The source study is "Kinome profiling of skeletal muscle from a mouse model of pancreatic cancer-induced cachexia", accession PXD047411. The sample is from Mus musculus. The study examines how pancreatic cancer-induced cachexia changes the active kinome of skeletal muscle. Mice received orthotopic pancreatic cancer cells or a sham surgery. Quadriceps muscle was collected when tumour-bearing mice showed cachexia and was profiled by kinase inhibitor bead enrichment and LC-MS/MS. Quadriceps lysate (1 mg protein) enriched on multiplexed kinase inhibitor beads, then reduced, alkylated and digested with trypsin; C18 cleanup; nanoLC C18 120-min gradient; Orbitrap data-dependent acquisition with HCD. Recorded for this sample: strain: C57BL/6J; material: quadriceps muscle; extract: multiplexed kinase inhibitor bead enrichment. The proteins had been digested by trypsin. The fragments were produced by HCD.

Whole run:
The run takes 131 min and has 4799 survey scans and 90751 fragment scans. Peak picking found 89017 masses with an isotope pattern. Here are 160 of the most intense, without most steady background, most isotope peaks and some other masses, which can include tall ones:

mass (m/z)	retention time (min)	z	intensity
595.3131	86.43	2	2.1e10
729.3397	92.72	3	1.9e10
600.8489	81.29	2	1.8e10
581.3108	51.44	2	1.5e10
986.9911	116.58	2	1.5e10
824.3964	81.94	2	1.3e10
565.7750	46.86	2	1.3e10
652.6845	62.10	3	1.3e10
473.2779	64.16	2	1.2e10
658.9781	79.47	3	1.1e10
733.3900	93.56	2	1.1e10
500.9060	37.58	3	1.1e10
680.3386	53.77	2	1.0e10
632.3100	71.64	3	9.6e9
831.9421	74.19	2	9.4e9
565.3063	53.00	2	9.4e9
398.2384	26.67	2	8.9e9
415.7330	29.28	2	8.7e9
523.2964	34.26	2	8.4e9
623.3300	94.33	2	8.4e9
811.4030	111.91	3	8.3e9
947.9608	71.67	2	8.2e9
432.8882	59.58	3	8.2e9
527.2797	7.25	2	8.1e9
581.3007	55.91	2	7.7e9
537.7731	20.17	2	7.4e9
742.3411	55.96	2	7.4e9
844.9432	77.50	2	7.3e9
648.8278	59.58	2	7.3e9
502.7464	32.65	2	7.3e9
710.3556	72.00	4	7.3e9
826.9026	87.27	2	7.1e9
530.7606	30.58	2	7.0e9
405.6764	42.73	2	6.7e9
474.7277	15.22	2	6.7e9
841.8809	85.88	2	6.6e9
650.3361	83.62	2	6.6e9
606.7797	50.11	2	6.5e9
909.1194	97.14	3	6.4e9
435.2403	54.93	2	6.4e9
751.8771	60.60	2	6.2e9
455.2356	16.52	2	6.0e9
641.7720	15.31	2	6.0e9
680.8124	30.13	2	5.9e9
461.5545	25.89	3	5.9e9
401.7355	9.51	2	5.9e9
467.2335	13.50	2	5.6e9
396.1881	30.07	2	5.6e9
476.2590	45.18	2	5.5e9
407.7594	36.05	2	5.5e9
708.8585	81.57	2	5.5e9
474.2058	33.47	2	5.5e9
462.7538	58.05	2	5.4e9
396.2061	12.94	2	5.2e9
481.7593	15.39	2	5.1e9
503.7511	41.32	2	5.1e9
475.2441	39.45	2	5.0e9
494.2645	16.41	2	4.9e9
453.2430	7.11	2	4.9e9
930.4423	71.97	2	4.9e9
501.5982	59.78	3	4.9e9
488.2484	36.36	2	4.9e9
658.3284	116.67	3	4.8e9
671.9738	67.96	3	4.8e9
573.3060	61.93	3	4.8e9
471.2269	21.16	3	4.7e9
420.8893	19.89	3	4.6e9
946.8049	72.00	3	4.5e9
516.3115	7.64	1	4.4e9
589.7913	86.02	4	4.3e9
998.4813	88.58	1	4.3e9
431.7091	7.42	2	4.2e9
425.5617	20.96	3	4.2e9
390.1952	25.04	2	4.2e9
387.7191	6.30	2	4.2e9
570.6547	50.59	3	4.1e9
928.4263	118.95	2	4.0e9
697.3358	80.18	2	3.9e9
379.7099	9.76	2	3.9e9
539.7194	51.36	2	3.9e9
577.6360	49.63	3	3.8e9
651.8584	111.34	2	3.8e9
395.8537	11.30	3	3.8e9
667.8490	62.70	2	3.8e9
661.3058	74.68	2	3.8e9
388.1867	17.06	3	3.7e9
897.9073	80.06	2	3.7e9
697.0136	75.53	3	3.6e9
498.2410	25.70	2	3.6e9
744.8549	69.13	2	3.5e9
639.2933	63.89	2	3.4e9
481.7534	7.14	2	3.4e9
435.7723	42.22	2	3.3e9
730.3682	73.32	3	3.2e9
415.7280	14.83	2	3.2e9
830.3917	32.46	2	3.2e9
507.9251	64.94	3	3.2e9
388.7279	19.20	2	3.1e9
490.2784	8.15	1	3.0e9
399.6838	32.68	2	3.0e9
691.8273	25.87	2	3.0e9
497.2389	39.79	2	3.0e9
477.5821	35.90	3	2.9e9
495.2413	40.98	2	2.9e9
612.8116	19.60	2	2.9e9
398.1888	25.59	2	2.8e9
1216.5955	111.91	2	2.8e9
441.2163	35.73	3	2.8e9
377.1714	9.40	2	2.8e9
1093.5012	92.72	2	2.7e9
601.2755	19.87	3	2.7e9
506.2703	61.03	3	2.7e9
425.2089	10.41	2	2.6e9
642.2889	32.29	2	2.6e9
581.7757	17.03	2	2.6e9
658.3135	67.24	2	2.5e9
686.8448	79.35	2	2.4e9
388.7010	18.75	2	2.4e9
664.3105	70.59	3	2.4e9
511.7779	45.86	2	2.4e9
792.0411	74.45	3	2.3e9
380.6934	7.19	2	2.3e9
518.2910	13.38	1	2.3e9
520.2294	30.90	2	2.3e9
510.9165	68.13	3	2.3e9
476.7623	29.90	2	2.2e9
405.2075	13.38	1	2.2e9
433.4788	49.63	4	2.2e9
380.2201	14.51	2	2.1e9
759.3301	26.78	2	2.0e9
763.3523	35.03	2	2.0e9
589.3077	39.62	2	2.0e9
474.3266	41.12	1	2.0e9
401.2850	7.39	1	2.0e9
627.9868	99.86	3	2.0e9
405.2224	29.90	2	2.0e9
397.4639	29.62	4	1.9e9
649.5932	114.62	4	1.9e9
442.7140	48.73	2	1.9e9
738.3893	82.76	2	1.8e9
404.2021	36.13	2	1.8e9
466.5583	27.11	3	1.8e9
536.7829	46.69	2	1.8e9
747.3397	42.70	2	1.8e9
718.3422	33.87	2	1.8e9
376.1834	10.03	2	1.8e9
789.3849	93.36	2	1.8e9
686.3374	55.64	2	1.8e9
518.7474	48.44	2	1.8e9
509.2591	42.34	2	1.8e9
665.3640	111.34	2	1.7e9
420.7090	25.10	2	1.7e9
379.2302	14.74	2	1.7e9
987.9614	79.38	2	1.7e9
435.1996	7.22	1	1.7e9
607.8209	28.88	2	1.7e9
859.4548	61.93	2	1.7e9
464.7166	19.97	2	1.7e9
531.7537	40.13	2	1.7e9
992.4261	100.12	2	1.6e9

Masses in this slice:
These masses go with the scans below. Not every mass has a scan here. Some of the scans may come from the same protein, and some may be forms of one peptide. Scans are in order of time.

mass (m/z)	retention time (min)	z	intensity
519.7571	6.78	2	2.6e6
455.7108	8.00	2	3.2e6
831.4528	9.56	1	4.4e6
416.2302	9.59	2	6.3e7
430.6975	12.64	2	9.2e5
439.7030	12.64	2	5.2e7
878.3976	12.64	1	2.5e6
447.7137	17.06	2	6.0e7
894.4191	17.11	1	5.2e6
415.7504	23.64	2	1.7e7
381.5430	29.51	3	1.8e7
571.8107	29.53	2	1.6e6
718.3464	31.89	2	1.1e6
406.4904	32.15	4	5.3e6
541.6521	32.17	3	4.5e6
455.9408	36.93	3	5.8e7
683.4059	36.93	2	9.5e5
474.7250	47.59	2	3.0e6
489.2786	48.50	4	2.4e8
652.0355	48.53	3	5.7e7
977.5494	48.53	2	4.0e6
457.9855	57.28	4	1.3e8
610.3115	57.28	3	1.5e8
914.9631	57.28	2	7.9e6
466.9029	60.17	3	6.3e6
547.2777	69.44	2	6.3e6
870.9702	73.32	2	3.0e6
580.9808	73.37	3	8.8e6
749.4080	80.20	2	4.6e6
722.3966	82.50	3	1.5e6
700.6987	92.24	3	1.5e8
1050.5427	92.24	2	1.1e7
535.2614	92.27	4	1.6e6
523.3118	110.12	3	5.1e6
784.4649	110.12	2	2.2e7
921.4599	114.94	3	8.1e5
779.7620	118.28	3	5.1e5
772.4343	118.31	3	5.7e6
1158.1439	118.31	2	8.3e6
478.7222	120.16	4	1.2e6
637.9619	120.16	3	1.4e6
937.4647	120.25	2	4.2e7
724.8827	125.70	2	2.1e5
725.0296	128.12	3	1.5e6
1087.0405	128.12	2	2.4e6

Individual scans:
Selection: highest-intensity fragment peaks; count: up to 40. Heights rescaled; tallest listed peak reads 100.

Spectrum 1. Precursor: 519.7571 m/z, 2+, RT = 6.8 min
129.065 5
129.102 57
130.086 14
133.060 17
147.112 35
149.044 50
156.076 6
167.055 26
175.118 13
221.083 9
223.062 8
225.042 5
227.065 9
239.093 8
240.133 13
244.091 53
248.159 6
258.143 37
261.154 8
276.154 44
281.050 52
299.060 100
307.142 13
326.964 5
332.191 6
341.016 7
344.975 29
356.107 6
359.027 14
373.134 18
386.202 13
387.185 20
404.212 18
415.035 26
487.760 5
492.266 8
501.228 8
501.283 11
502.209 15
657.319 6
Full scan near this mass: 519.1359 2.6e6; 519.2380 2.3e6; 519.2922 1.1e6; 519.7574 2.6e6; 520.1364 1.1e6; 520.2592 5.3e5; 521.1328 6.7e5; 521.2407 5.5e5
First choice: KEM(ox)ADVTTK 0.90
Peak identities: 129.102 [y1-H2O], 130.086 [y1-NH3], 147.112 [y1], 240.133 [b2-H2O], 248.159 [y2], 258.143 [b2], 387.185 [b7-H2O^2], 487.760 [prec-CH4SO^2]

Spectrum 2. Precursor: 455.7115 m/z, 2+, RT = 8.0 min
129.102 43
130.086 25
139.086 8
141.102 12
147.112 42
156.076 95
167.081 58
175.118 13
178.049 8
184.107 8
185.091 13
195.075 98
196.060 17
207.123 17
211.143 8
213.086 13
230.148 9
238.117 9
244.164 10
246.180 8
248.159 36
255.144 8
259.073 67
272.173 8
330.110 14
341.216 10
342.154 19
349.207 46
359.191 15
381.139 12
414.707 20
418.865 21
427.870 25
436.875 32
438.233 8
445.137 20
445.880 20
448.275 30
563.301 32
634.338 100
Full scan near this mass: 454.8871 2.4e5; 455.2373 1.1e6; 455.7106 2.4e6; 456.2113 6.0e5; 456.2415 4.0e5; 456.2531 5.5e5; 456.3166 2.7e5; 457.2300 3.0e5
First choice: EM(ox)ADVTTK 0.99
Peak identities: 129.102 [y1-H2O], 130.086 [y1-NH3], 147.112 [y1], 213.086 [b2-CH4SO], 230.148 [y2-H2O], 248.159 [y2], 259.073 [b2-H2O], 330.110 [b3-H2O], 349.207 [y3], 445.137 [b4-H2O], 448.275 [y4], 563.301 [y5], 634.338 [y6]

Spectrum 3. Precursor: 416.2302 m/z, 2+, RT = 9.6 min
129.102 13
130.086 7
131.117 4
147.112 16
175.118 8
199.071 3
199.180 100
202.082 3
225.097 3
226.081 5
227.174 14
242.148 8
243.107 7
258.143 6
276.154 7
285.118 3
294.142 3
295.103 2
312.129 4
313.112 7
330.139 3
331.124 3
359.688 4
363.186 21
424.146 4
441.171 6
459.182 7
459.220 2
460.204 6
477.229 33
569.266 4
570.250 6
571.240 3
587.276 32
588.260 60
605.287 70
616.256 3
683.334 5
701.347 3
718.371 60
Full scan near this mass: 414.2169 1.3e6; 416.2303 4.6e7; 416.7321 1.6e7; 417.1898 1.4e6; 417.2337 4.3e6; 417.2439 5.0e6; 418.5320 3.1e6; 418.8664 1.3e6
First choice: LLQNSEK 0.99
Peak identities: 129.102 [y1-H2O], 130.086 [y1-NH3], 147.112 [y1], 199.180 [a2], 202.082 [internal NS], 227.174 [b2], 242.148 [internal LQ], 243.107 [internal QN], 258.143 [y2-H2O], 276.154 [y2], 294.142 [y5-H2O^2], 312.129 [internal QNS-H2O], 313.112 [internal NSE-H2O], 330.139 [internal QNS], 331.124 [internal NSE], 359.688 [y6^2], 363.186 [y3], 459.182 [internal QNSE], 459.220 [y4-H2O], 460.204 [y4-NH3], 477.229 [y4], 587.276 [y5-H2O], 588.260 [y5-NH3], 605.287 [y5], 701.347 [y6-NH3], 718.371 [y6]

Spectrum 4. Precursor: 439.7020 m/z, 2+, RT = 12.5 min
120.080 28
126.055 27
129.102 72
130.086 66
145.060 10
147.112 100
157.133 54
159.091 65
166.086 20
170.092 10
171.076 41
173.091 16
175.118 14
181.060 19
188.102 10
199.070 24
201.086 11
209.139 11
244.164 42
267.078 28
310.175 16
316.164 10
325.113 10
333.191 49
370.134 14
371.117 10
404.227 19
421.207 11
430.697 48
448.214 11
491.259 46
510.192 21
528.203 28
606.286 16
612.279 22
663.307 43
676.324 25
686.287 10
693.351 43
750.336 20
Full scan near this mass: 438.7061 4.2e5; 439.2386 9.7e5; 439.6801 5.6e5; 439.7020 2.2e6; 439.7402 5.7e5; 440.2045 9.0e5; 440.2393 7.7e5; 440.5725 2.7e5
First choice: QSGDSAWK 0.99
Peak identities: 129.102 [y1-H2O], 130.086 [y1-NH3], 145.060 [internal SG], 147.112 [y1], 159.091 [imm. W], 188.102 [a2], 199.070 [b2-NH3], 316.164 [y2-NH3], 333.191 [y2], 370.134 [b4-H2O], 371.117 [b4-NH3], 404.227 [y3], 430.697 [prec-H2O^2], 491.259 [y4], 528.203 [b6-H2O], 606.286 [y5], 663.307 [y6], 750.336 [y7]

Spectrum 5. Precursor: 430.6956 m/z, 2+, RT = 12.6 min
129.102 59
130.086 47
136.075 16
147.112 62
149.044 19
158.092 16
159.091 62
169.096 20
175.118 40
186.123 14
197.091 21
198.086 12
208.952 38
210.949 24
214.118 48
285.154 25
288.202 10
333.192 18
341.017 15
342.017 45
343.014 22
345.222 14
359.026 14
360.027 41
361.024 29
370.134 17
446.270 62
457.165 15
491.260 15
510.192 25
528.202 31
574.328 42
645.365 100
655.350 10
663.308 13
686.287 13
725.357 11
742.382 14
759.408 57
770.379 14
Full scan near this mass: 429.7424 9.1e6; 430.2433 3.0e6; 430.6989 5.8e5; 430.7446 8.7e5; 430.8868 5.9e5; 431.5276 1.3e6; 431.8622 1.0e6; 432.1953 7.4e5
Relative to scan 4, this peptide measures about 18.01 Da lighter. Shared peaks include scan 4's y1, y2, y4 and y6.
First choice: QS(-h2o)GDSAWK 0.85; else something unlisted 0.15
Peak identities: 129.102 [y1-H2O], 130.086 [y1-NH3], 147.112 [y1], 159.091 [imm. W], 198.086 [b2], 333.192 [y2], 370.134 [b4], 457.165 [b5], 491.260 [y4], 510.192 [b6-H2O], 528.202 [b6], 663.308 [y6]

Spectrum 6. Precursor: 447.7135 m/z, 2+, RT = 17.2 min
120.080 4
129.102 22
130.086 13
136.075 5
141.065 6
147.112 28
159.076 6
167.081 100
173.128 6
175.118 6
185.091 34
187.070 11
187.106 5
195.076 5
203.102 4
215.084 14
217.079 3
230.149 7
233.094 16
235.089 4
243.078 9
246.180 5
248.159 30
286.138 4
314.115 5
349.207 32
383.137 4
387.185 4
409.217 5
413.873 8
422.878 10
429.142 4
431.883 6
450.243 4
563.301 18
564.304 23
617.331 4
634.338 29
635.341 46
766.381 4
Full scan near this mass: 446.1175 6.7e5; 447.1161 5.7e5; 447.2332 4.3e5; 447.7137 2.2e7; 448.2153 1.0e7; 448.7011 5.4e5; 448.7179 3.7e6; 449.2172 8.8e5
Compared with scan 2, the neutral mass is about 16.00 Da lighter. The peaks in common include that scan's y1, y2, y3, y5 and y6.
First choice: EMADVTTK 0.99
Peak identities: 129.102 [y1-H2O], 130.086 [y1-NH3], 147.112 [y1], 230.149 [y2-H2O], 233.094 [a2], 243.078 [b2-H2O], 248.159 [y2], 286.138 [internal ADV], 314.115 [b3-H2O], 349.207 [y3], 387.185 [internal ADVT], 429.142 [b4-H2O], 563.301 [y5], 634.338 [y6]

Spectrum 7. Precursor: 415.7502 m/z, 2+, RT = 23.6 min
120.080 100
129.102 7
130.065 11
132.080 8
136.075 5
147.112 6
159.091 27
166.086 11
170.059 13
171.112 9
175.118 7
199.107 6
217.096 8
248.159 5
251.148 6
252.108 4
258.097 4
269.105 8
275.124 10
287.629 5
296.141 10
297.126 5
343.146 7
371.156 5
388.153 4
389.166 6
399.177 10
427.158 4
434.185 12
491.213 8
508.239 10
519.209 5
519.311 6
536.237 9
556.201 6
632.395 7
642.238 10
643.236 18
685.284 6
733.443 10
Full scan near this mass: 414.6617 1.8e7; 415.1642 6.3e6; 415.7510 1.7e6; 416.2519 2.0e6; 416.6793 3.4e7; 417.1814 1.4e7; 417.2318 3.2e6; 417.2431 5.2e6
First choice: PTITAVTK 0.85; else something unlisted 0.15
Peak identities: 129.102 [y1-H2O], 147.112 [y1], 171.112 [a2], 199.107 [b2], 248.159 [y2], 519.311 [y5], 632.395 [y6], 733.443 [y7]

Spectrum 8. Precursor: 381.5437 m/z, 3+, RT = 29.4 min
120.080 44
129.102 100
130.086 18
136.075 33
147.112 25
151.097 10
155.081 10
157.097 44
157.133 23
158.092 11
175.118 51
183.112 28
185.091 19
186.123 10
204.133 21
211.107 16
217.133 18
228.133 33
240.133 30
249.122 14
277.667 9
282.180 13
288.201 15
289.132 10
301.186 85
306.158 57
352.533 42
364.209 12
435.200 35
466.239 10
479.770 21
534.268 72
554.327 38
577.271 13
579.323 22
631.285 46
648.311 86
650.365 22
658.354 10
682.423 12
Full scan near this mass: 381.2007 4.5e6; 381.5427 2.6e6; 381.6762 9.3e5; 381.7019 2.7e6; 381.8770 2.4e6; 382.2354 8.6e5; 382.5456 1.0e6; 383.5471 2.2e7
First choice: SPFEKPGVPGK 0.99
Peak identities: 120.080 [imm. F], 129.102 [y1-H2O], 130.086 [y1-NH3], 147.112 [y1], 151.097 [y3^2], 157.097 [a2], 185.091 [b2], 186.123 [y2-H2O], 204.133 [y2], 277.667 [y6^2], 301.186 [y3], 352.533 [y10^3], 479.770 [y9^2], 554.327 [y6], 682.423 [y7]

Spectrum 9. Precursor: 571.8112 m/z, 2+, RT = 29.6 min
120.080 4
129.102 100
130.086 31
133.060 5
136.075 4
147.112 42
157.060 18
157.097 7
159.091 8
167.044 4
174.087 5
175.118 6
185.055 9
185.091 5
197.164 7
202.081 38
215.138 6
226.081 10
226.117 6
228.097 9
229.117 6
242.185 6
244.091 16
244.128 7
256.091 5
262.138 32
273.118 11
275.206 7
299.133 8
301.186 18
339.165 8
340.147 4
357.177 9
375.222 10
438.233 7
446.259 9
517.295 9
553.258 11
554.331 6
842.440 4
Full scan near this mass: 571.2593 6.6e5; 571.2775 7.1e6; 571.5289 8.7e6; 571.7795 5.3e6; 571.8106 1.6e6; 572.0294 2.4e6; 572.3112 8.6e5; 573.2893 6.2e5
The same neutral mass as scan 8, at another charge and at about the same time. The peaks in common include that scan's b2, y1, y3 and y6.
First choice: SPFEKPGVPGK 0.60; else something unlisted 0.40
Peak identities: 120.080 [imm. F], 129.102 [y1-H2O], 130.086 [y1-NH3], 147.112 [y1], 157.097 [a2], 185.091 [b2], 301.186 [y3], 554.331 [y6], 842.440 [b8]

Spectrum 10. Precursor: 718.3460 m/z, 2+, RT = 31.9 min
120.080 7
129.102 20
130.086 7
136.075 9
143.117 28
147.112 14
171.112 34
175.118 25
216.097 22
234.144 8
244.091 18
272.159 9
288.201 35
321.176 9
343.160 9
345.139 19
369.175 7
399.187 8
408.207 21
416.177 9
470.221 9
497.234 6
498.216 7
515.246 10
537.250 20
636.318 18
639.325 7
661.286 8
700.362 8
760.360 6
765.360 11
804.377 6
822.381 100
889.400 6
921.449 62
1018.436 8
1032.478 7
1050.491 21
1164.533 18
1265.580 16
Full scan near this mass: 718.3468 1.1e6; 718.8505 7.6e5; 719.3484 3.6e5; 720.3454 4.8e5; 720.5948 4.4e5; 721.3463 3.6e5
First choice: VATNEVGEVESSSK 0.99
Peak identities: 129.102 [y1-H2O], 130.086 [y1-NH3], 143.117 [a2], 147.112 [y1], 171.112 [b2], 216.097 [internal TN], 234.144 [y2], 244.091 [internal NE], 272.159 [b3], 321.176 [y3], 343.160 [internal NEV], 345.139 [internal TNE], 369.175 [b4-NH3], 408.207 [y4], 416.177 [internal ATNE], 497.234 [b5-H2O], 498.216 [b5-NH3], 515.246 [b5], 537.250 [y5], 636.318 [y6], 765.360 [y7], 804.377 [y8-H2O], 822.381 [y8], 921.449 [y9], 1032.478 [y10-H2O], 1050.491 [y10], 1164.533 [y11], 1265.580 [y12]

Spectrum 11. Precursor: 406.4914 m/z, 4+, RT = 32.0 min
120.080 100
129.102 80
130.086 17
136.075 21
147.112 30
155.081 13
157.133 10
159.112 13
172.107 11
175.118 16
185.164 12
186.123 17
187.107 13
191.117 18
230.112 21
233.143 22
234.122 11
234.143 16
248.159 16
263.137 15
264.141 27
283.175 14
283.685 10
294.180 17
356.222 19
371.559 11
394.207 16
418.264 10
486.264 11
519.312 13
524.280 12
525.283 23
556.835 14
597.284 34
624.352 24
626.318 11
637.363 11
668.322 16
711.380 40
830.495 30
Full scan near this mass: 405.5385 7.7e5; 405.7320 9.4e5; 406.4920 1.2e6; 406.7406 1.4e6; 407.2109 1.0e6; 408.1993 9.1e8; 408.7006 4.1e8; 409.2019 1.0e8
Compared with scan 7, this peptide measures about 792.45 Da heavier. The peaks in common include that scan's y1, y2 and y5.
First choice: EKPGVPGKPTITAVTK 0.90
Peak identities: 129.102 [y1-H2O], 130.086 [y1-NH3], 147.112 [y1], 248.159 [y2], 371.559 [y11^3], 394.207 [b4-H2O], 418.264 [y4], 519.312 [y5], 556.835 [y11^2], 830.495 [y8]

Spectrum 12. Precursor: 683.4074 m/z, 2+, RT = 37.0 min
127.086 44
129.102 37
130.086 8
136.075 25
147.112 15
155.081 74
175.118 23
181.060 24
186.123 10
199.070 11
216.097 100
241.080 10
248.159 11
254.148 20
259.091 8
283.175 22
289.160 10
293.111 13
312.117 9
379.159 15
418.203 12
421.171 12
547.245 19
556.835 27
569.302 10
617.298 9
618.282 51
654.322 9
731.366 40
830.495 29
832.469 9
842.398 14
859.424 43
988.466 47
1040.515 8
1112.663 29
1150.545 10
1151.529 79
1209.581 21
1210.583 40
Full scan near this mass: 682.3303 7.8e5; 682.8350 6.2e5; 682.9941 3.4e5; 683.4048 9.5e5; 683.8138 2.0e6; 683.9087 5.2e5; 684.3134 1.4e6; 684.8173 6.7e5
Against scan 11, this peptide measures about 257.14 Da lighter. The peaks in common include scan 11's y1, y2, y8 and y11^2.
First choice: PGVPGKPTITAVTK 0.85; else something unlisted 0.15
Peak identities: 127.086 [a2], 129.102 [y1-H2O], 130.086 [y1-NH3], 147.112 [y1], 155.081 [b2], 248.159 [y2], 254.148 [b3], 283.175 [internal PGK], 556.835 [y11^2], 830.495 [y8], 1112.663 [y11]

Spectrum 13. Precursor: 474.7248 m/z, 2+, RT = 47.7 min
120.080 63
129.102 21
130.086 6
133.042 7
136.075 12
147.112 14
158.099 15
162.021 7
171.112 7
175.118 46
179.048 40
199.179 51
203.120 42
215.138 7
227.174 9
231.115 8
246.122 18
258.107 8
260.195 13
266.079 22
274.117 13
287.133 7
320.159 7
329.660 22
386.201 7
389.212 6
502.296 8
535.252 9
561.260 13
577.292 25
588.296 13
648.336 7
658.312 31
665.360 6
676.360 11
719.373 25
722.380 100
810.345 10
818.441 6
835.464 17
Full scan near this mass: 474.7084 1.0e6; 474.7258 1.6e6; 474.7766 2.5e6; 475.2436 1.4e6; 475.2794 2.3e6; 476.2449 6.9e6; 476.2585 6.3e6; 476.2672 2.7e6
First choice: LGEAAQLSC(cam) 0.55; else something unlisted 0.45
Peak identities: 133.042 [imm. C(cam)], 171.112 [b2], 179.048 [y1], 266.079 [y2], 665.360 [b7-H2O]

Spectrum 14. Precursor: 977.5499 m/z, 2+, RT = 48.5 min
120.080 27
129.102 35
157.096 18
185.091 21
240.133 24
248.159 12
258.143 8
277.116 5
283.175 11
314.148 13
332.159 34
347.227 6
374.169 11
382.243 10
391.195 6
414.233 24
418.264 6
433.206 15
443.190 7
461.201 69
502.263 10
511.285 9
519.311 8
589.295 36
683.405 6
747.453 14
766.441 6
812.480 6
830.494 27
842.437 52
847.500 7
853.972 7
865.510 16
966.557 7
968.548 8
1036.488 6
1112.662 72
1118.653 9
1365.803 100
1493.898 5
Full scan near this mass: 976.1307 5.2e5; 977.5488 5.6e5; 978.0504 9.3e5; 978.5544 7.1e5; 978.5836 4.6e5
Compared with scan 11, the neutral mass is about 331.15 Da heavier. The peaks in common include that scan's y2, y4, y5 and y8.
First choice: SPFEKPGVPGKPTITAVTK 0.99
Peak identities: 120.080 [imm. F], 129.102 [y1-H2O], 157.096 [a2], 185.091 [b2], 240.133 [internal EK-H2O], 248.159 [y2], 258.143 [internal EK], 277.116 [internal FE], 283.175 [internal KPG], 314.148 [b3-H2O], 332.159 [b3], 347.227 [y3], 374.169 [internal PFE], 382.243 [internal KPGV], 418.264 [y4], 433.206 [a4], 443.190 [b4-H2O], 461.201 [b4], 502.263 [internal PFEK], 519.311 [y5], 589.295 [b5], 683.405 [y14^2], 747.453 [y15^2], 812.480 [y8-H2O], 830.494 [y8], 842.437 [b8], 853.972 [b17^2], 968.548 [prec-H2O^2], 1112.662 [y11], 1365.803 [y14], 1493.898 [y15]

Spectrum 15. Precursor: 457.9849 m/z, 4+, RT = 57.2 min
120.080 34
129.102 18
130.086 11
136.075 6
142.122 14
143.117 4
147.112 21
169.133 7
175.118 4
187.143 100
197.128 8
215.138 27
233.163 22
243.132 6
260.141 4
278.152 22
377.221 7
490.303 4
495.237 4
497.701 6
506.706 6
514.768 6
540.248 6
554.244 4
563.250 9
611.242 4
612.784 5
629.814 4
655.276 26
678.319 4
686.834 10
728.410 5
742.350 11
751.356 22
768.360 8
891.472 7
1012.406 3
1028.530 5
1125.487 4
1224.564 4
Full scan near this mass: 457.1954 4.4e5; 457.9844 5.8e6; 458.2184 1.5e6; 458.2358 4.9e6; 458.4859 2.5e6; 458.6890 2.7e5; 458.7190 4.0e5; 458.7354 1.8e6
First choice: ITIENTEHYTHLVMK 0.99
Peak identities: 129.102 [y1-H2O], 130.086 [y1-NH3], 136.075 [imm. Y], 147.112 [y1], 187.143 [a2], 197.128 [b2-H2O], 215.138 [b2], 243.132 [internal IE], 260.141 [y2-H2O], 278.152 [y2], 377.221 [y3], 490.303 [y4], 514.768 [y8^2], 629.814 [y10^2], 678.319 [y11-NH3^2], 686.834 [y11^2], 728.410 [y6], 742.350 [y12-H2O^2], 751.356 [y12^2], 891.472 [y7], 1028.530 [y8]

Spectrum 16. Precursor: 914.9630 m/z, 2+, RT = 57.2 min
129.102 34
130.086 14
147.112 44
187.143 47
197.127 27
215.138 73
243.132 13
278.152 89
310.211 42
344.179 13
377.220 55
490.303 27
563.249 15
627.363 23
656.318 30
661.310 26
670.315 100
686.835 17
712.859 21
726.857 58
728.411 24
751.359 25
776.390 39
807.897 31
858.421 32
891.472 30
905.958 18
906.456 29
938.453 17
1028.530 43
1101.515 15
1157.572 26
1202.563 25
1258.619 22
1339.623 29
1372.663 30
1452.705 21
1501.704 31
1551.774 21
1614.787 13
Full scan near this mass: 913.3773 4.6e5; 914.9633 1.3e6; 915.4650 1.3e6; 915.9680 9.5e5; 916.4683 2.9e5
The same neutral mass as scan 15, in a different charge state and at about the same time. The peaks in common include scan 15's y2, y3, y4, y6, y7, y8, y11^2 and y12^2.
First choice: ITIENTEHYTHLVMK 0.99
Peak identities: 129.102 [y1-H2O], 130.086 [y1-NH3], 147.112 [y1], 187.143 [a2], 197.127 [b2-H2O], 215.138 [b2], 243.132 [internal IE], 278.152 [y2], 310.211 [b3-H2O], 344.179 [internal TIE], 377.220 [y3], 490.303 [y4], 627.363 [y5], 661.310 [b11-H2O^2], 670.315 [b11^2], 686.835 [y11^2], 726.857 [b12^2], 728.411 [y6], 751.359 [y12^2], 776.390 [b13^2], 807.897 [y13^2], 858.421 [y14^2], 891.472 [y7], 905.958 [prec-H2O^2], 906.456 [prec-NH3^2], 938.453 [b8], 1028.530 [y8], 1101.515 [b9], 1157.572 [y9], 1202.563 [b10], 1258.619 [y10], 1339.623 [b11], 1372.663 [y11], 1452.705 [b12], 1501.704 [y12], 1551.774 [b13], 1614.787 [y13]

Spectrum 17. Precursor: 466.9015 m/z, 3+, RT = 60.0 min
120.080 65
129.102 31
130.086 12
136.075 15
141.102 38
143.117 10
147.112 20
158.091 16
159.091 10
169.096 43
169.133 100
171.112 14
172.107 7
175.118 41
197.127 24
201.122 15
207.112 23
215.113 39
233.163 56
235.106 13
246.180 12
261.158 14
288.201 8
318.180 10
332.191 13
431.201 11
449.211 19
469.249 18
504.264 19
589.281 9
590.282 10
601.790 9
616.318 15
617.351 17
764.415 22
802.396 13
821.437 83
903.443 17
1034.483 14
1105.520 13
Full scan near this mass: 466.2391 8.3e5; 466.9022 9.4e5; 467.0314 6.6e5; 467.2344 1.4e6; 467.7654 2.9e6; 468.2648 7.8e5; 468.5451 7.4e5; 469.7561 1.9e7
First choice: PVPAMTWFHGQK 0.99
Peak identities: 120.080 [imm. F], 129.102 [y1-H2O], 130.086 [y1-NH3], 147.112 [y1], 159.091 [imm. W], 169.133 [a2], 197.127 [b2], 332.191 [y3], 469.249 [y4], 601.790 [y10^2], 616.318 [y5], 802.396 [y6], 903.443 [y7], 1034.483 [y8], 1105.520 [y9]

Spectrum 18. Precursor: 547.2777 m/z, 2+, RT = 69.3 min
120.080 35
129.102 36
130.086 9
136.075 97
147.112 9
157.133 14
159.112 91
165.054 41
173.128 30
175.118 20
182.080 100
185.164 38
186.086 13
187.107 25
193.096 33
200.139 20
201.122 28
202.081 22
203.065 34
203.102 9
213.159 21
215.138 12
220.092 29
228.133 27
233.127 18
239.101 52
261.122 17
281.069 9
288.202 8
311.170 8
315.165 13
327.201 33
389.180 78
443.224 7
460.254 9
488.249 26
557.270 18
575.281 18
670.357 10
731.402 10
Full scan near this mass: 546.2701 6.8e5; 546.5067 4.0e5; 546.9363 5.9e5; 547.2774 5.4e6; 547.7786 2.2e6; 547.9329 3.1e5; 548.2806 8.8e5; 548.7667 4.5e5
First choice: IVNLTENAGY 0.55; else something unlisted 0.45
Peak identities: 136.075 [imm. Y], 182.080 [y1], 185.164 [a2], 213.159 [b2], 239.101 [y2], 327.201 [b3]

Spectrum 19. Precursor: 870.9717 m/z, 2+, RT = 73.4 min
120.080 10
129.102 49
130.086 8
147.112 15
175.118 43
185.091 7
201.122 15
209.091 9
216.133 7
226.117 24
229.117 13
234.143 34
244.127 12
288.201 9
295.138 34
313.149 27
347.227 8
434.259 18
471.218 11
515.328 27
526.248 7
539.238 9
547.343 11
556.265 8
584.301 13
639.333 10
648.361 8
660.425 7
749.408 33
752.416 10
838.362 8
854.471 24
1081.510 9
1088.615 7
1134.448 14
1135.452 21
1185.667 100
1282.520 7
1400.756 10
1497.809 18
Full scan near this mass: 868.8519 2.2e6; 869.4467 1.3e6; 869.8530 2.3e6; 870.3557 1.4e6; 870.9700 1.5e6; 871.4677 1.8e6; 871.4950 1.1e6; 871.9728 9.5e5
First choice: DKPSQPGELEILSISK 0.99
Peak identities: 129.102 [y1-H2O], 130.086 [y1-NH3], 147.112 [y1], 185.091 [internal PS], 201.122 [internal LS], 216.133 [a2], 226.117 [b2-H2O], 234.143 [y2], 244.127 [b2], 295.138 [internal PSQ-H2O], 313.149 [internal PSQ], 347.227 [y3], 434.259 [y4], 526.248 [internal PGELE], 539.238 [b5-NH3], 547.343 [y5], 556.265 [b5], 639.333 [internal PGELEI], 648.361 [y12-H2O^2], 660.425 [y6], 749.408 [y14^2], 1081.510 [b10], 1088.615 [y10], 1185.667 [y11], 1400.756 [y13], 1497.809 [y14]

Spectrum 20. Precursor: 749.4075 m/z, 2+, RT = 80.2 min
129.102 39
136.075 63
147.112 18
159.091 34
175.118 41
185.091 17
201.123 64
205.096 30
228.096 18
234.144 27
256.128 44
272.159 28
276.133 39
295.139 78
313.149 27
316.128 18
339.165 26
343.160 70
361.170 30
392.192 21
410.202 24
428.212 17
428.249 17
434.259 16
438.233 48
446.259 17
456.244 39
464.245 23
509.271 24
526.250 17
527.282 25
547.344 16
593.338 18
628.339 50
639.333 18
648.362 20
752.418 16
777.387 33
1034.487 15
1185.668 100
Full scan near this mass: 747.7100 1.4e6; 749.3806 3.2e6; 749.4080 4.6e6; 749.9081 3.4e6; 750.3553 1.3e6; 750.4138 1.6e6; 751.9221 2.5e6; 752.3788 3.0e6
Relative to scan 19, this peptide measures about 243.13 Da lighter. Shared peaks include that scan's y1, y2, y4, y5 and y11.
First choice: PSQPGELEILSISK 0.99
Peak identities: 129.102 [y1-H2O], 147.112 [y1], 185.091 [b2], 234.144 [y2], 295.139 [b3-H2O], 313.149 [b3], 392.192 [b4-H2O], 410.202 [b4], 434.259 [y4], 526.250 [internal PGELE], 547.344 [y5], 593.338 [y11^2], 639.333 [internal PGELEI], 648.362 [y12-H2O^2], 1185.668 [y11]

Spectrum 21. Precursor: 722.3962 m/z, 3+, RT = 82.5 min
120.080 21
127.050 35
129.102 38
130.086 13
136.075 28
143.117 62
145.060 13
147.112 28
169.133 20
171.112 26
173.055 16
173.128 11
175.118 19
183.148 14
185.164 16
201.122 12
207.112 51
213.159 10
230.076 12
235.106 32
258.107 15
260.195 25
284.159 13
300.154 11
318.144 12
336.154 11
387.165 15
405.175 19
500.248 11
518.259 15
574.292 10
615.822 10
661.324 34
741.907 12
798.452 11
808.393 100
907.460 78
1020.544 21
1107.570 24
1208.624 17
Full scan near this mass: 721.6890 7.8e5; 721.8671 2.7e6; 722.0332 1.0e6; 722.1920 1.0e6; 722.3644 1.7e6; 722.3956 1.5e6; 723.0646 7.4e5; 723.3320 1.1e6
First choice: LGEAAQLSC(cam)QIVGRPLPDIK 0.90
Peak identities: 129.102 [y1-H2O], 130.086 [y1-NH3], 143.117 [a2], 147.112 [y1], 171.112 [b2], 260.195 [y2], 300.154 [b3], 741.907 [y13^2], 798.452 [y14^2]
Further peaks fit a co-eluting peptide: SFTSLVFSNGVER/2 at m/z 721.87, with 175.118 [y1], 235.106 [b2], 336.154 [b3], 574.292 [y5], 661.324 [y6], 808.393 [y7], 907.460 [y8], 1020.544 [y9], 1107.570 [y10], 1208.624 [y11]

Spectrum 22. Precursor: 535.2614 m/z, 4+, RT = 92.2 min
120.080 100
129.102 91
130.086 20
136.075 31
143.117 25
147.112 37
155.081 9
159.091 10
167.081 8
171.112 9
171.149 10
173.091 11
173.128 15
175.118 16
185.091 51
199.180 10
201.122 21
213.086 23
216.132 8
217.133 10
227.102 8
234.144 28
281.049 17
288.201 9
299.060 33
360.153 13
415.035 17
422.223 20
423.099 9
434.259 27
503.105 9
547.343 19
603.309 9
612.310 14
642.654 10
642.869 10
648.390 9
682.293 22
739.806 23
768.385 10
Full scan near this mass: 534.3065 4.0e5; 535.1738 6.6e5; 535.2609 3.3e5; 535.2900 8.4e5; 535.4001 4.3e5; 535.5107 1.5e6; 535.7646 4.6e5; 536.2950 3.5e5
Against scan 19, the neutral mass is about 397.09 Da heavier. Recurring here: that scan's y1, y2, y4 and y5.
First choice: DPFDKPSQPGELEILSISK, carrying a calcium ion in place of two protons (+37.947 Da) at an undetermined site 0.90
Peak identities: 120.080 [imm. F], 129.102 [y1-H2O], 130.086 [y1-NH3], 147.112 [y1], 155.081 [internal PG], 173.128 [internal LS-CO], 185.091 [a2], 201.122 [internal LS], 213.086 [b2], 216.132 [y2-H2O], 234.144 [y2], 360.153 [b3], 434.259 [y4], 547.343 [y5], 603.309 [y11-H2O^2], 612.310 [y11^2], 642.654 [y17^3], 739.806 [b13^2], 768.385 [y14^2]

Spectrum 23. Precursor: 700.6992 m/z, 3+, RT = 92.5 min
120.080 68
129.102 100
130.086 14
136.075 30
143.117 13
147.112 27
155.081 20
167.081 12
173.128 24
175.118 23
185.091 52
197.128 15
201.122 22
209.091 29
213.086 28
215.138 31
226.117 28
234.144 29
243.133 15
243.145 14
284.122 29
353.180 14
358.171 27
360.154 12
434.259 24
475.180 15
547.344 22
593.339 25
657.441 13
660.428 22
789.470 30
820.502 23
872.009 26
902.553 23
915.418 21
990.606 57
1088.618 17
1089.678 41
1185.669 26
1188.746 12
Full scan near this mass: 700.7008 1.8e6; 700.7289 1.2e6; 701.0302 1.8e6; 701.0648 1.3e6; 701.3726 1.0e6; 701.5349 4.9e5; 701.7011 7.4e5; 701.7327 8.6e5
Relative to scan 22, this peptide measures about 37.94 Da lighter. The peaks in common include scan 22's b2, b3, y1, y2, y4 and y5. Shifted by that mass, divided by the ion's charge: that scan's y11^2 to 593.339.
First choice: DPFDKPSQPGELEILSISK 0.99
Peak identities: 120.080 [imm. F], 129.102 [y1-H2O], 130.086 [y1-NH3], 147.112 [y1], 155.081 [internal PG], 173.128 [internal LS-CO], 185.091 [a2], 201.122 [internal LS], 213.086 [b2], 215.138 [internal EL-CO], 226.117 [internal QP], 234.144 [y2], 243.133 [internal EL], 284.122 [internal PGE], 360.154 [b3], 434.259 [y4], 475.180 [b4], 547.344 [y5], 593.339 [y11^2], 660.428 [y6], 789.470 [y7], 902.553 [y8], 915.418 [b8], 1088.618 [y10], 1185.669 [y11]

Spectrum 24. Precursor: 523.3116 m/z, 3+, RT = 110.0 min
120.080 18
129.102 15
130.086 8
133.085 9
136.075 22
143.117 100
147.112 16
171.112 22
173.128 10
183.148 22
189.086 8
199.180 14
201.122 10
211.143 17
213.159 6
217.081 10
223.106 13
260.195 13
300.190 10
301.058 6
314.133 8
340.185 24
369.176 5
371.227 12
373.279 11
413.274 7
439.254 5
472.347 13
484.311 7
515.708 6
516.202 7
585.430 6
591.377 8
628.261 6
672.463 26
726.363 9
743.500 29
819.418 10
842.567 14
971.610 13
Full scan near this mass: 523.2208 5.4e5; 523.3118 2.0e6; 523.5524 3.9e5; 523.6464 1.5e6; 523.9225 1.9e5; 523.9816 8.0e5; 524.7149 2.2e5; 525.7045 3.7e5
First choice: GISEPLEVASIVIIK 0.99
Peak identities: 129.102 [y1-H2O], 130.086 [y1-NH3], 143.117 [a2], 147.112 [y1], 171.112 [b2], 173.128 [internal IS-CO], 183.148 [internal PL-CO], 189.086 [internal SE-CO], 201.122 [internal IS], 211.143 [internal PL], 213.159 [internal IV], 217.081 [internal SE], 260.195 [y2], 300.190 [internal SIV], 314.133 [internal SEP], 340.185 [internal EPL], 369.176 [b4-H2O], 371.227 [internal VASI], 373.279 [y3], 413.274 [y8-NH3^2], 439.254 [internal PLEV], 472.347 [y4], 585.430 [y5], 591.377 [y11^2], 672.463 [y6], 726.363 [b7], 743.500 [y7], 842.567 [y8], 971.610 [y9]

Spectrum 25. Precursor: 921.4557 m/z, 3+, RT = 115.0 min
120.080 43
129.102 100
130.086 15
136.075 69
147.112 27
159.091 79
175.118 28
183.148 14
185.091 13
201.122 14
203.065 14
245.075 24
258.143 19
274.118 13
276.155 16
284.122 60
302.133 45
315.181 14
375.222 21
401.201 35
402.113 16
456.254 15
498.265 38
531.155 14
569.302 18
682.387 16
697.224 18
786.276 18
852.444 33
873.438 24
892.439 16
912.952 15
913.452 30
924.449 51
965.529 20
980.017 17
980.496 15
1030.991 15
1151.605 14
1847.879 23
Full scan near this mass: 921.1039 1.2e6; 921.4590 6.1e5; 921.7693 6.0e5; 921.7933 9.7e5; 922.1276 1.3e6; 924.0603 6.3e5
First choice: N(deam)SVVISWKPPADDGGSWITNYVVEK 0.90
Peak identities: 129.102 [y1-H2O], 130.086 [y1-NH3], 136.075 [imm. Y], 147.112 [y1], 159.091 [imm. W], 201.122 [internal IS], 203.065 [b2], 258.143 [y2-H2O], 274.118 [internal SW], 276.155 [y2], 284.122 [b3-H2O], 302.133 [b3], 315.181 [internal WK], 375.222 [y3], 401.201 [b4], 498.265 [b9-NH3^2], 852.444 [y7], 924.449 [y17^2], 965.529 [y8], 1151.605 [y9], 1847.879 [y17]

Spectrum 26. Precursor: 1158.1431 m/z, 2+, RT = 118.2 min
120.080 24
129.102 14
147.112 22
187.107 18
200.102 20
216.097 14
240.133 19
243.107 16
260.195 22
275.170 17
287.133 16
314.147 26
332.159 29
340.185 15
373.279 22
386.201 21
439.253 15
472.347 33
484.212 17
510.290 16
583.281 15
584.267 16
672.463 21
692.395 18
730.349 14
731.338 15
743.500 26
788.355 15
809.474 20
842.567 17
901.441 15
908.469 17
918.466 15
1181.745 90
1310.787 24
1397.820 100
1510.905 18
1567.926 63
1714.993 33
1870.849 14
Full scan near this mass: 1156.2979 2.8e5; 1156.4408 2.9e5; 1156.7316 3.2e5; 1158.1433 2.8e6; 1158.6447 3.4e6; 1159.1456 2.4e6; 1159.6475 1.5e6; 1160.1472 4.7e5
Compared with scan 24, this peptide measures about 747.36 Da heavier. The peaks in common include that scan's y1, y2, y3, y4, y6, y7 and y8. Shifted by that mass: scan 24's b2 to 918.466 (b9 here).
First choice: VSAQNTFGISEPLEVASIVIIK 0.99
Peak identities: 120.080 [imm. F], 129.102 [y1-H2O], 147.112 [y1], 187.107 [b2], 200.102 [internal AQ], 216.097 [internal NT], 240.133 [b3-H2O], 243.107 [internal QN], 260.195 [y2], 287.133 [internal SAQ], 314.147 [internal AQN], 340.185 [internal EPL], 373.279 [y3], 386.201 [b4], 439.253 [internal PLEV], 472.347 [y4], 510.290 [internal PLEVA], 583.281 [b6-H2O], 584.267 [b6-NH3], 672.463 [y6], 730.349 [b7-H2O], 731.338 [b7-NH3], 743.500 [y7], 788.355 [b8-NH3], 842.567 [y8], 901.441 [b9-NH3], 918.466 [b9], 1181.745 [y11], 1310.787 [y12], 1397.820 [y13], 1510.905 [y14], 1567.926 [y15], 1714.993 [y16]

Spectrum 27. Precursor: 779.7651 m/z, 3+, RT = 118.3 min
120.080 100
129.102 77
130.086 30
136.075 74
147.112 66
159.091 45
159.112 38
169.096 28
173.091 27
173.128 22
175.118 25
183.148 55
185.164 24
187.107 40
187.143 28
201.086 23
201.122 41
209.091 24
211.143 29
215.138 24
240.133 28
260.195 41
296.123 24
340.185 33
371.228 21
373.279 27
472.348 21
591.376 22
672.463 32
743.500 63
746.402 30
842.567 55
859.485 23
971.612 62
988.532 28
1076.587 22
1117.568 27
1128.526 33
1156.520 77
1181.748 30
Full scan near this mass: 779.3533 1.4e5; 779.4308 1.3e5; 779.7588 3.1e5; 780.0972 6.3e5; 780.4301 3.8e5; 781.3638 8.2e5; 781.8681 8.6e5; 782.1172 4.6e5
First choice: VSAQNTFGISEPLEVASIVIIK + a sodium ion in place of a proton (+21.982 Da) (site open) 0.40; else something unlisted 0.60
Peak identities: 120.080 [imm. F], 129.102 [y1-H2O], 130.086 [y1-NH3], 147.112 [y1], 159.112 [a2], 169.096 [b2-H2O], 173.128 [internal IS-CO], 183.148 [internal PL-CO], 187.107 [b2], 187.143 [y3^2], 201.122 [internal IS], 211.143 [internal PL], 240.133 [b3-H2O], 260.195 [y2], 340.185 [internal PLE], 371.228 [internal VASI], 373.279 [y3], 472.348 [y4], 591.376 [y11^2], 672.463 [y6], 743.500 [y7], 842.567 [y8], 971.612 [y9], 1128.526 [a11], 1156.520 [b11], 1181.748 [y11]

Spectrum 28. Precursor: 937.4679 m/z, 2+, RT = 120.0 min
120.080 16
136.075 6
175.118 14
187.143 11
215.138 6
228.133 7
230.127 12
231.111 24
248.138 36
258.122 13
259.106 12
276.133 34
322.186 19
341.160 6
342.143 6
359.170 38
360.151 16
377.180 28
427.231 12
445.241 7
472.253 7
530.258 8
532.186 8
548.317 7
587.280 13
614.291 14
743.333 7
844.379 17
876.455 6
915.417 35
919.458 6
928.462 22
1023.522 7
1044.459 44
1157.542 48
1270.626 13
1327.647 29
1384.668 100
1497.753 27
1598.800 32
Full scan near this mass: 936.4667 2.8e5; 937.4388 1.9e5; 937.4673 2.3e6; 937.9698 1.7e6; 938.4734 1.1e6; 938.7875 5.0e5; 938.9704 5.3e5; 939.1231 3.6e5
First choice: QFTIGGLLEATEYEFR 0.99
Peak identities: 120.080 [imm. F], 136.075 [imm. Y], 175.118 [y1], 187.143 [internal TI-CO], 215.138 [internal TI], 228.133 [internal IGG], 248.138 [a2], 258.122 [b2-H2O], 259.106 [b2-NH3], 276.133 [b2], 322.186 [y2], 359.170 [b3-H2O], 360.151 [b3-NH3], 377.180 [b3], 472.253 [b4-H2O], 530.258 [b5-NH3], 587.280 [b6-NH3], 614.291 [y4], 743.333 [y5], 844.379 [y6], 915.417 [y7], 928.462 [prec-H2O^2], 1044.459 [y8], 1157.542 [y9], 1270.626 [y10], 1327.647 [y11], 1384.668 [y12], 1497.753 [y13], 1598.800 [y14]

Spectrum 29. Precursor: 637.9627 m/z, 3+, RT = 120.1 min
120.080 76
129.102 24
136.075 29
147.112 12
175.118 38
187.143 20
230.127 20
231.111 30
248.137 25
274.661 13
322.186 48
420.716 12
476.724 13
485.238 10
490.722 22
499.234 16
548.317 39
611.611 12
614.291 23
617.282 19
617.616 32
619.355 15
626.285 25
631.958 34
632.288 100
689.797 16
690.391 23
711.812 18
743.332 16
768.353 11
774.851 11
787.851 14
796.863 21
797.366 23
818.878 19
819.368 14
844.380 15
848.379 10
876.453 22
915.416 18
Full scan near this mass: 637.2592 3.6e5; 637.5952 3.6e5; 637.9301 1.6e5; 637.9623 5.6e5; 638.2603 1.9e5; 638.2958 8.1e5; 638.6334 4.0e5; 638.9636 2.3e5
Compared with scan 28, this peptide measures about 37.95 Da heavier. Recurring here: scan 28's y1, y2, y4, y5, y6 and y7.
First choice: QFTIGGLLEATEYEFR and a calcium ion in place of two protons (+37.947 Da), position not fixed by the fragments 0.90
Peak identities: 120.080 [imm. F], 136.075 [imm. Y], 175.118 [y1], 248.137 [a2], 322.186 [y2], 614.291 [y4], 631.958 [prec-H2O^3], 632.288 [prec-NH3^3], 711.812 [y12^2], 743.332 [y5], 768.353 [y13^2], 818.878 [y14^2], 844.380 [y6], 915.416 [y7]

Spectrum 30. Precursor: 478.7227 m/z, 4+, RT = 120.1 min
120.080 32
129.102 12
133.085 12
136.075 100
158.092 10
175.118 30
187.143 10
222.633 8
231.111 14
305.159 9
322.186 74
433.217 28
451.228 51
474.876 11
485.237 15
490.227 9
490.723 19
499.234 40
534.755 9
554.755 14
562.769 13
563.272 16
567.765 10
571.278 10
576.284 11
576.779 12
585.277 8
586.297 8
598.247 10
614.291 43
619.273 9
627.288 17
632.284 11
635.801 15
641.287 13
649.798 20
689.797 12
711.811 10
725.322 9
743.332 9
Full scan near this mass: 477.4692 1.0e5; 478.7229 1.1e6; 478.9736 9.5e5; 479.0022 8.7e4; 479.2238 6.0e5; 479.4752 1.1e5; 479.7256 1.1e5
First choice: QFTIGGLLEATEYEFR, carrying a calcium ion in place of two protons (+37.947 Da) at an undetermined site 0.40; else something unlisted 0.60
Peak identities: 120.080 [imm. F], 136.075 [imm. Y], 158.092 [y1-NH3], 175.118 [y1], 305.159 [y2-NH3], 322.186 [y2], 433.217 [y3-H2O], 451.228 [y3], 586.297 [b6-H2O], 598.247 [y9^2], 614.291 [y4], 711.811 [y12^2], 725.322 [y5-H2O], 743.332 [y5]

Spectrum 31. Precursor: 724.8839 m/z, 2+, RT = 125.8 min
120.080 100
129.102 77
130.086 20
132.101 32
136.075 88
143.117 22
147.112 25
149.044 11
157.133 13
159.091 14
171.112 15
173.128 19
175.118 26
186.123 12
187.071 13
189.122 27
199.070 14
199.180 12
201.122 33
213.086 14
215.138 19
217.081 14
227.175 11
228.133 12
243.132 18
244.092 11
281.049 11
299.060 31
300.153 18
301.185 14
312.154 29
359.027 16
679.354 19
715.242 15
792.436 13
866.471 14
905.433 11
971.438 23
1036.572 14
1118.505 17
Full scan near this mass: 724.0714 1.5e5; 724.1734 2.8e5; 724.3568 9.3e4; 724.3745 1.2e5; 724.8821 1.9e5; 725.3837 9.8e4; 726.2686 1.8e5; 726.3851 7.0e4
First choice: ETVFSVQNLIEGL 0.75; else something unlisted 0.25
Peak identities: 120.080 [imm. F], 132.101 [y1], 171.112 [y2-H2O], 189.122 [y2], 213.086 [b2-H2O], 300.153 [y3-H2O], 312.154 [b3-H2O], 905.433 [b8]

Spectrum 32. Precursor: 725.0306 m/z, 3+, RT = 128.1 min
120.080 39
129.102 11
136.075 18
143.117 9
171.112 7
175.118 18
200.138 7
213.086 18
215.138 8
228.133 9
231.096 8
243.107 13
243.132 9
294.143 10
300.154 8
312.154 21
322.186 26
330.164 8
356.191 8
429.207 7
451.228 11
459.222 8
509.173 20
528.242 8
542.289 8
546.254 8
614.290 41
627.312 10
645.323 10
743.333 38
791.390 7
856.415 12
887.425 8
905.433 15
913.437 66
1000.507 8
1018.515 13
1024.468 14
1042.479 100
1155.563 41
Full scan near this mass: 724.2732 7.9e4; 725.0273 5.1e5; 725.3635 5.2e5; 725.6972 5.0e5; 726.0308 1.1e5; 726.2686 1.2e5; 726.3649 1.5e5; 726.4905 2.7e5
First choice: ETVFSVQNLIEGLEYEFR 0.99
Peak identities: 120.080 [imm. F], 136.075 [imm. Y], 143.117 [internal GL-CO], 171.112 [internal GL], 175.118 [y1], 200.138 [internal VQ-CO], 213.086 [b2-H2O], 215.138 [internal IE-CO], 228.133 [internal VQ], 231.096 [b2], 243.107 [internal QN], 243.132 [internal IE], 300.154 [internal IEG], 312.154 [b3-H2O], 322.186 [y2], 330.164 [b3], 356.191 [internal QNL], 429.207 [internal SVQN], 451.228 [y3], 459.222 [b4-H2O], 546.254 [b5-H2O], 614.290 [y4], 645.323 [b6-H2O], 743.333 [y5], 791.390 [b7], 856.415 [y6], 887.425 [b8-H2O], 905.433 [b8], 913.437 [y7], 1000.507 [b9-H2O], 1018.515 [b9], 1024.468 [y8-H2O], 1042.479 [y8], 1155.563 [y9]

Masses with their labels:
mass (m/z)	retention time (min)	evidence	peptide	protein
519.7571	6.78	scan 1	KEM(ox)ADVTTK	Ttn
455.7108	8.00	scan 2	EM(ox)ADVTTK	Ttn
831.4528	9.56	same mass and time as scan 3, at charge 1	LLQNSEK	Ttn
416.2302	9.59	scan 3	LLQNSEK	Ttn
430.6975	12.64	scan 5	QS(-h2o)GDSAWK	Ttn
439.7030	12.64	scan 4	QSGDSAWK	Ttn
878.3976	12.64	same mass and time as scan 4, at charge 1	QSGDSAWK	Ttn
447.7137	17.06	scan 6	EMADVTTK	Ttn
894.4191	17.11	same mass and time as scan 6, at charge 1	EMADVTTK	Ttn
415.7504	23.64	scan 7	PTITAVTK	Ttn
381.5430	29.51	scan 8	SPFEKPGVPGK	Ttn
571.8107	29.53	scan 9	SPFEKPGVPGK (uncertain)	Ttn, if the peptide is right
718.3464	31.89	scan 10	VATNEVGEVESSSK	Ttn
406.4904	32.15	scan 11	EKPGVPGKPTITAVTK	Ttn
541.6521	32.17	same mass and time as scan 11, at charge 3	EKPGVPGKPTITAVTK	Ttn
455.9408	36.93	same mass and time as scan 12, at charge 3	PGVPGKPTITAVTK	Ttn
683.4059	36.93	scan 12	PGVPGKPTITAVTK	Ttn
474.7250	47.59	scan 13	LGEAAQLSC(cam) (uncertain)	Ttn, if the peptide is right
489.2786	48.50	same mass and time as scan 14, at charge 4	SPFEKPGVPGKPTITAVTK	Ttn
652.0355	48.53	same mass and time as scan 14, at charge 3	SPFEKPGVPGKPTITAVTK	Ttn
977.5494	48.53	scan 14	SPFEKPGVPGKPTITAVTK	Ttn
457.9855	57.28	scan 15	ITIENTEHYTHLVMK	Ttn
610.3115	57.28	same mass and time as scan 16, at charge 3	ITIENTEHYTHLVMK	Ttn
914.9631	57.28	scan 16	ITIENTEHYTHLVMK	Ttn
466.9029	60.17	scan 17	PVPAMTWFHGQK	Ttn
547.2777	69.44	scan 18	IVNLTENAGY (uncertain)	Ttn, if the peptide is right
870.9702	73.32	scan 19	DKPSQPGELEILSISK	Ttn
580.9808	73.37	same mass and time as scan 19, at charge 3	DKPSQPGELEILSISK	Ttn
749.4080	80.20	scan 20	PSQPGELEILSISK	Ttn
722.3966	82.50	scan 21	LGEAAQLSC(cam)QIVGRPLPDIK	Ttn
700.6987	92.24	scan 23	DPFDKPSQPGELEILSISK	Ttn
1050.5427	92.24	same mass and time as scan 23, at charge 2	DPFDKPSQPGELEILSISK	Ttn
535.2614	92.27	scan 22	DPFDKPSQPGELEILSISK + a calcium ion in place of two protons (+37.947 Da) (site open)	Ttn
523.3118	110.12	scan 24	GISEPLEVASIVIIK	Ttn
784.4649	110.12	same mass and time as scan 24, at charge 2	GISEPLEVASIVIIK	Ttn
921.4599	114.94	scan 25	N(deam)SVVISWKPPADDGGSWITNYVVEK	Ttn
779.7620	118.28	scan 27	VSAQNTFGISEPLEVASIVIIK with a sodium ion in place of a proton (+21.982 Da) (unlocalised) (only a guess)	Ttn, if the peptide is right
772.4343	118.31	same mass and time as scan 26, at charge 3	VSAQNTFGISEPLEVASIVIIK	Ttn
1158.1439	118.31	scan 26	VSAQNTFGISEPLEVASIVIIK	Ttn
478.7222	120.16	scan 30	QFTIGGLLEATEYEFR with a calcium ion in place of two protons (+37.947 Da); the site is not settled (only a guess)	Ttn, if the peptide is right
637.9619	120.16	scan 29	QFTIGGLLEATEYEFR plus a calcium ion in place of two protons (+37.947 Da), site not determined	Ttn
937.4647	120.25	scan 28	QFTIGGLLEATEYEFR	Ttn
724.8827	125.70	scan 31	ETVFSVQNLIEGL (uncertain)	Ttn, if the peptide is right
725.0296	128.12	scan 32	ETVFSVQNLIEGLEYEFR	Ttn
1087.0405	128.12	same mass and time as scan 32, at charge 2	ETVFSVQNLIEGLEYEFR	Ttn

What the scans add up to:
- Scans 1, 2, 3, 4, 5, 6, 7, 8, 10, 11, 12, 14, 15, 16, 17, 19, 20, 21, 22, 23, 24, 25, 26, 28, 29 and 32: 21 peptides of Titin (Ttn, A2ASS6). These scans cover residues 32215-32233, 32260-32267, 32278-32293, 32326-32354, 32395-32408, 32445-32478, 32527-32551, 32587-32627 and 32670-32687 of its 35213 residues. Scans 9, 13, 18, 27, 30 and 31 may belong here too.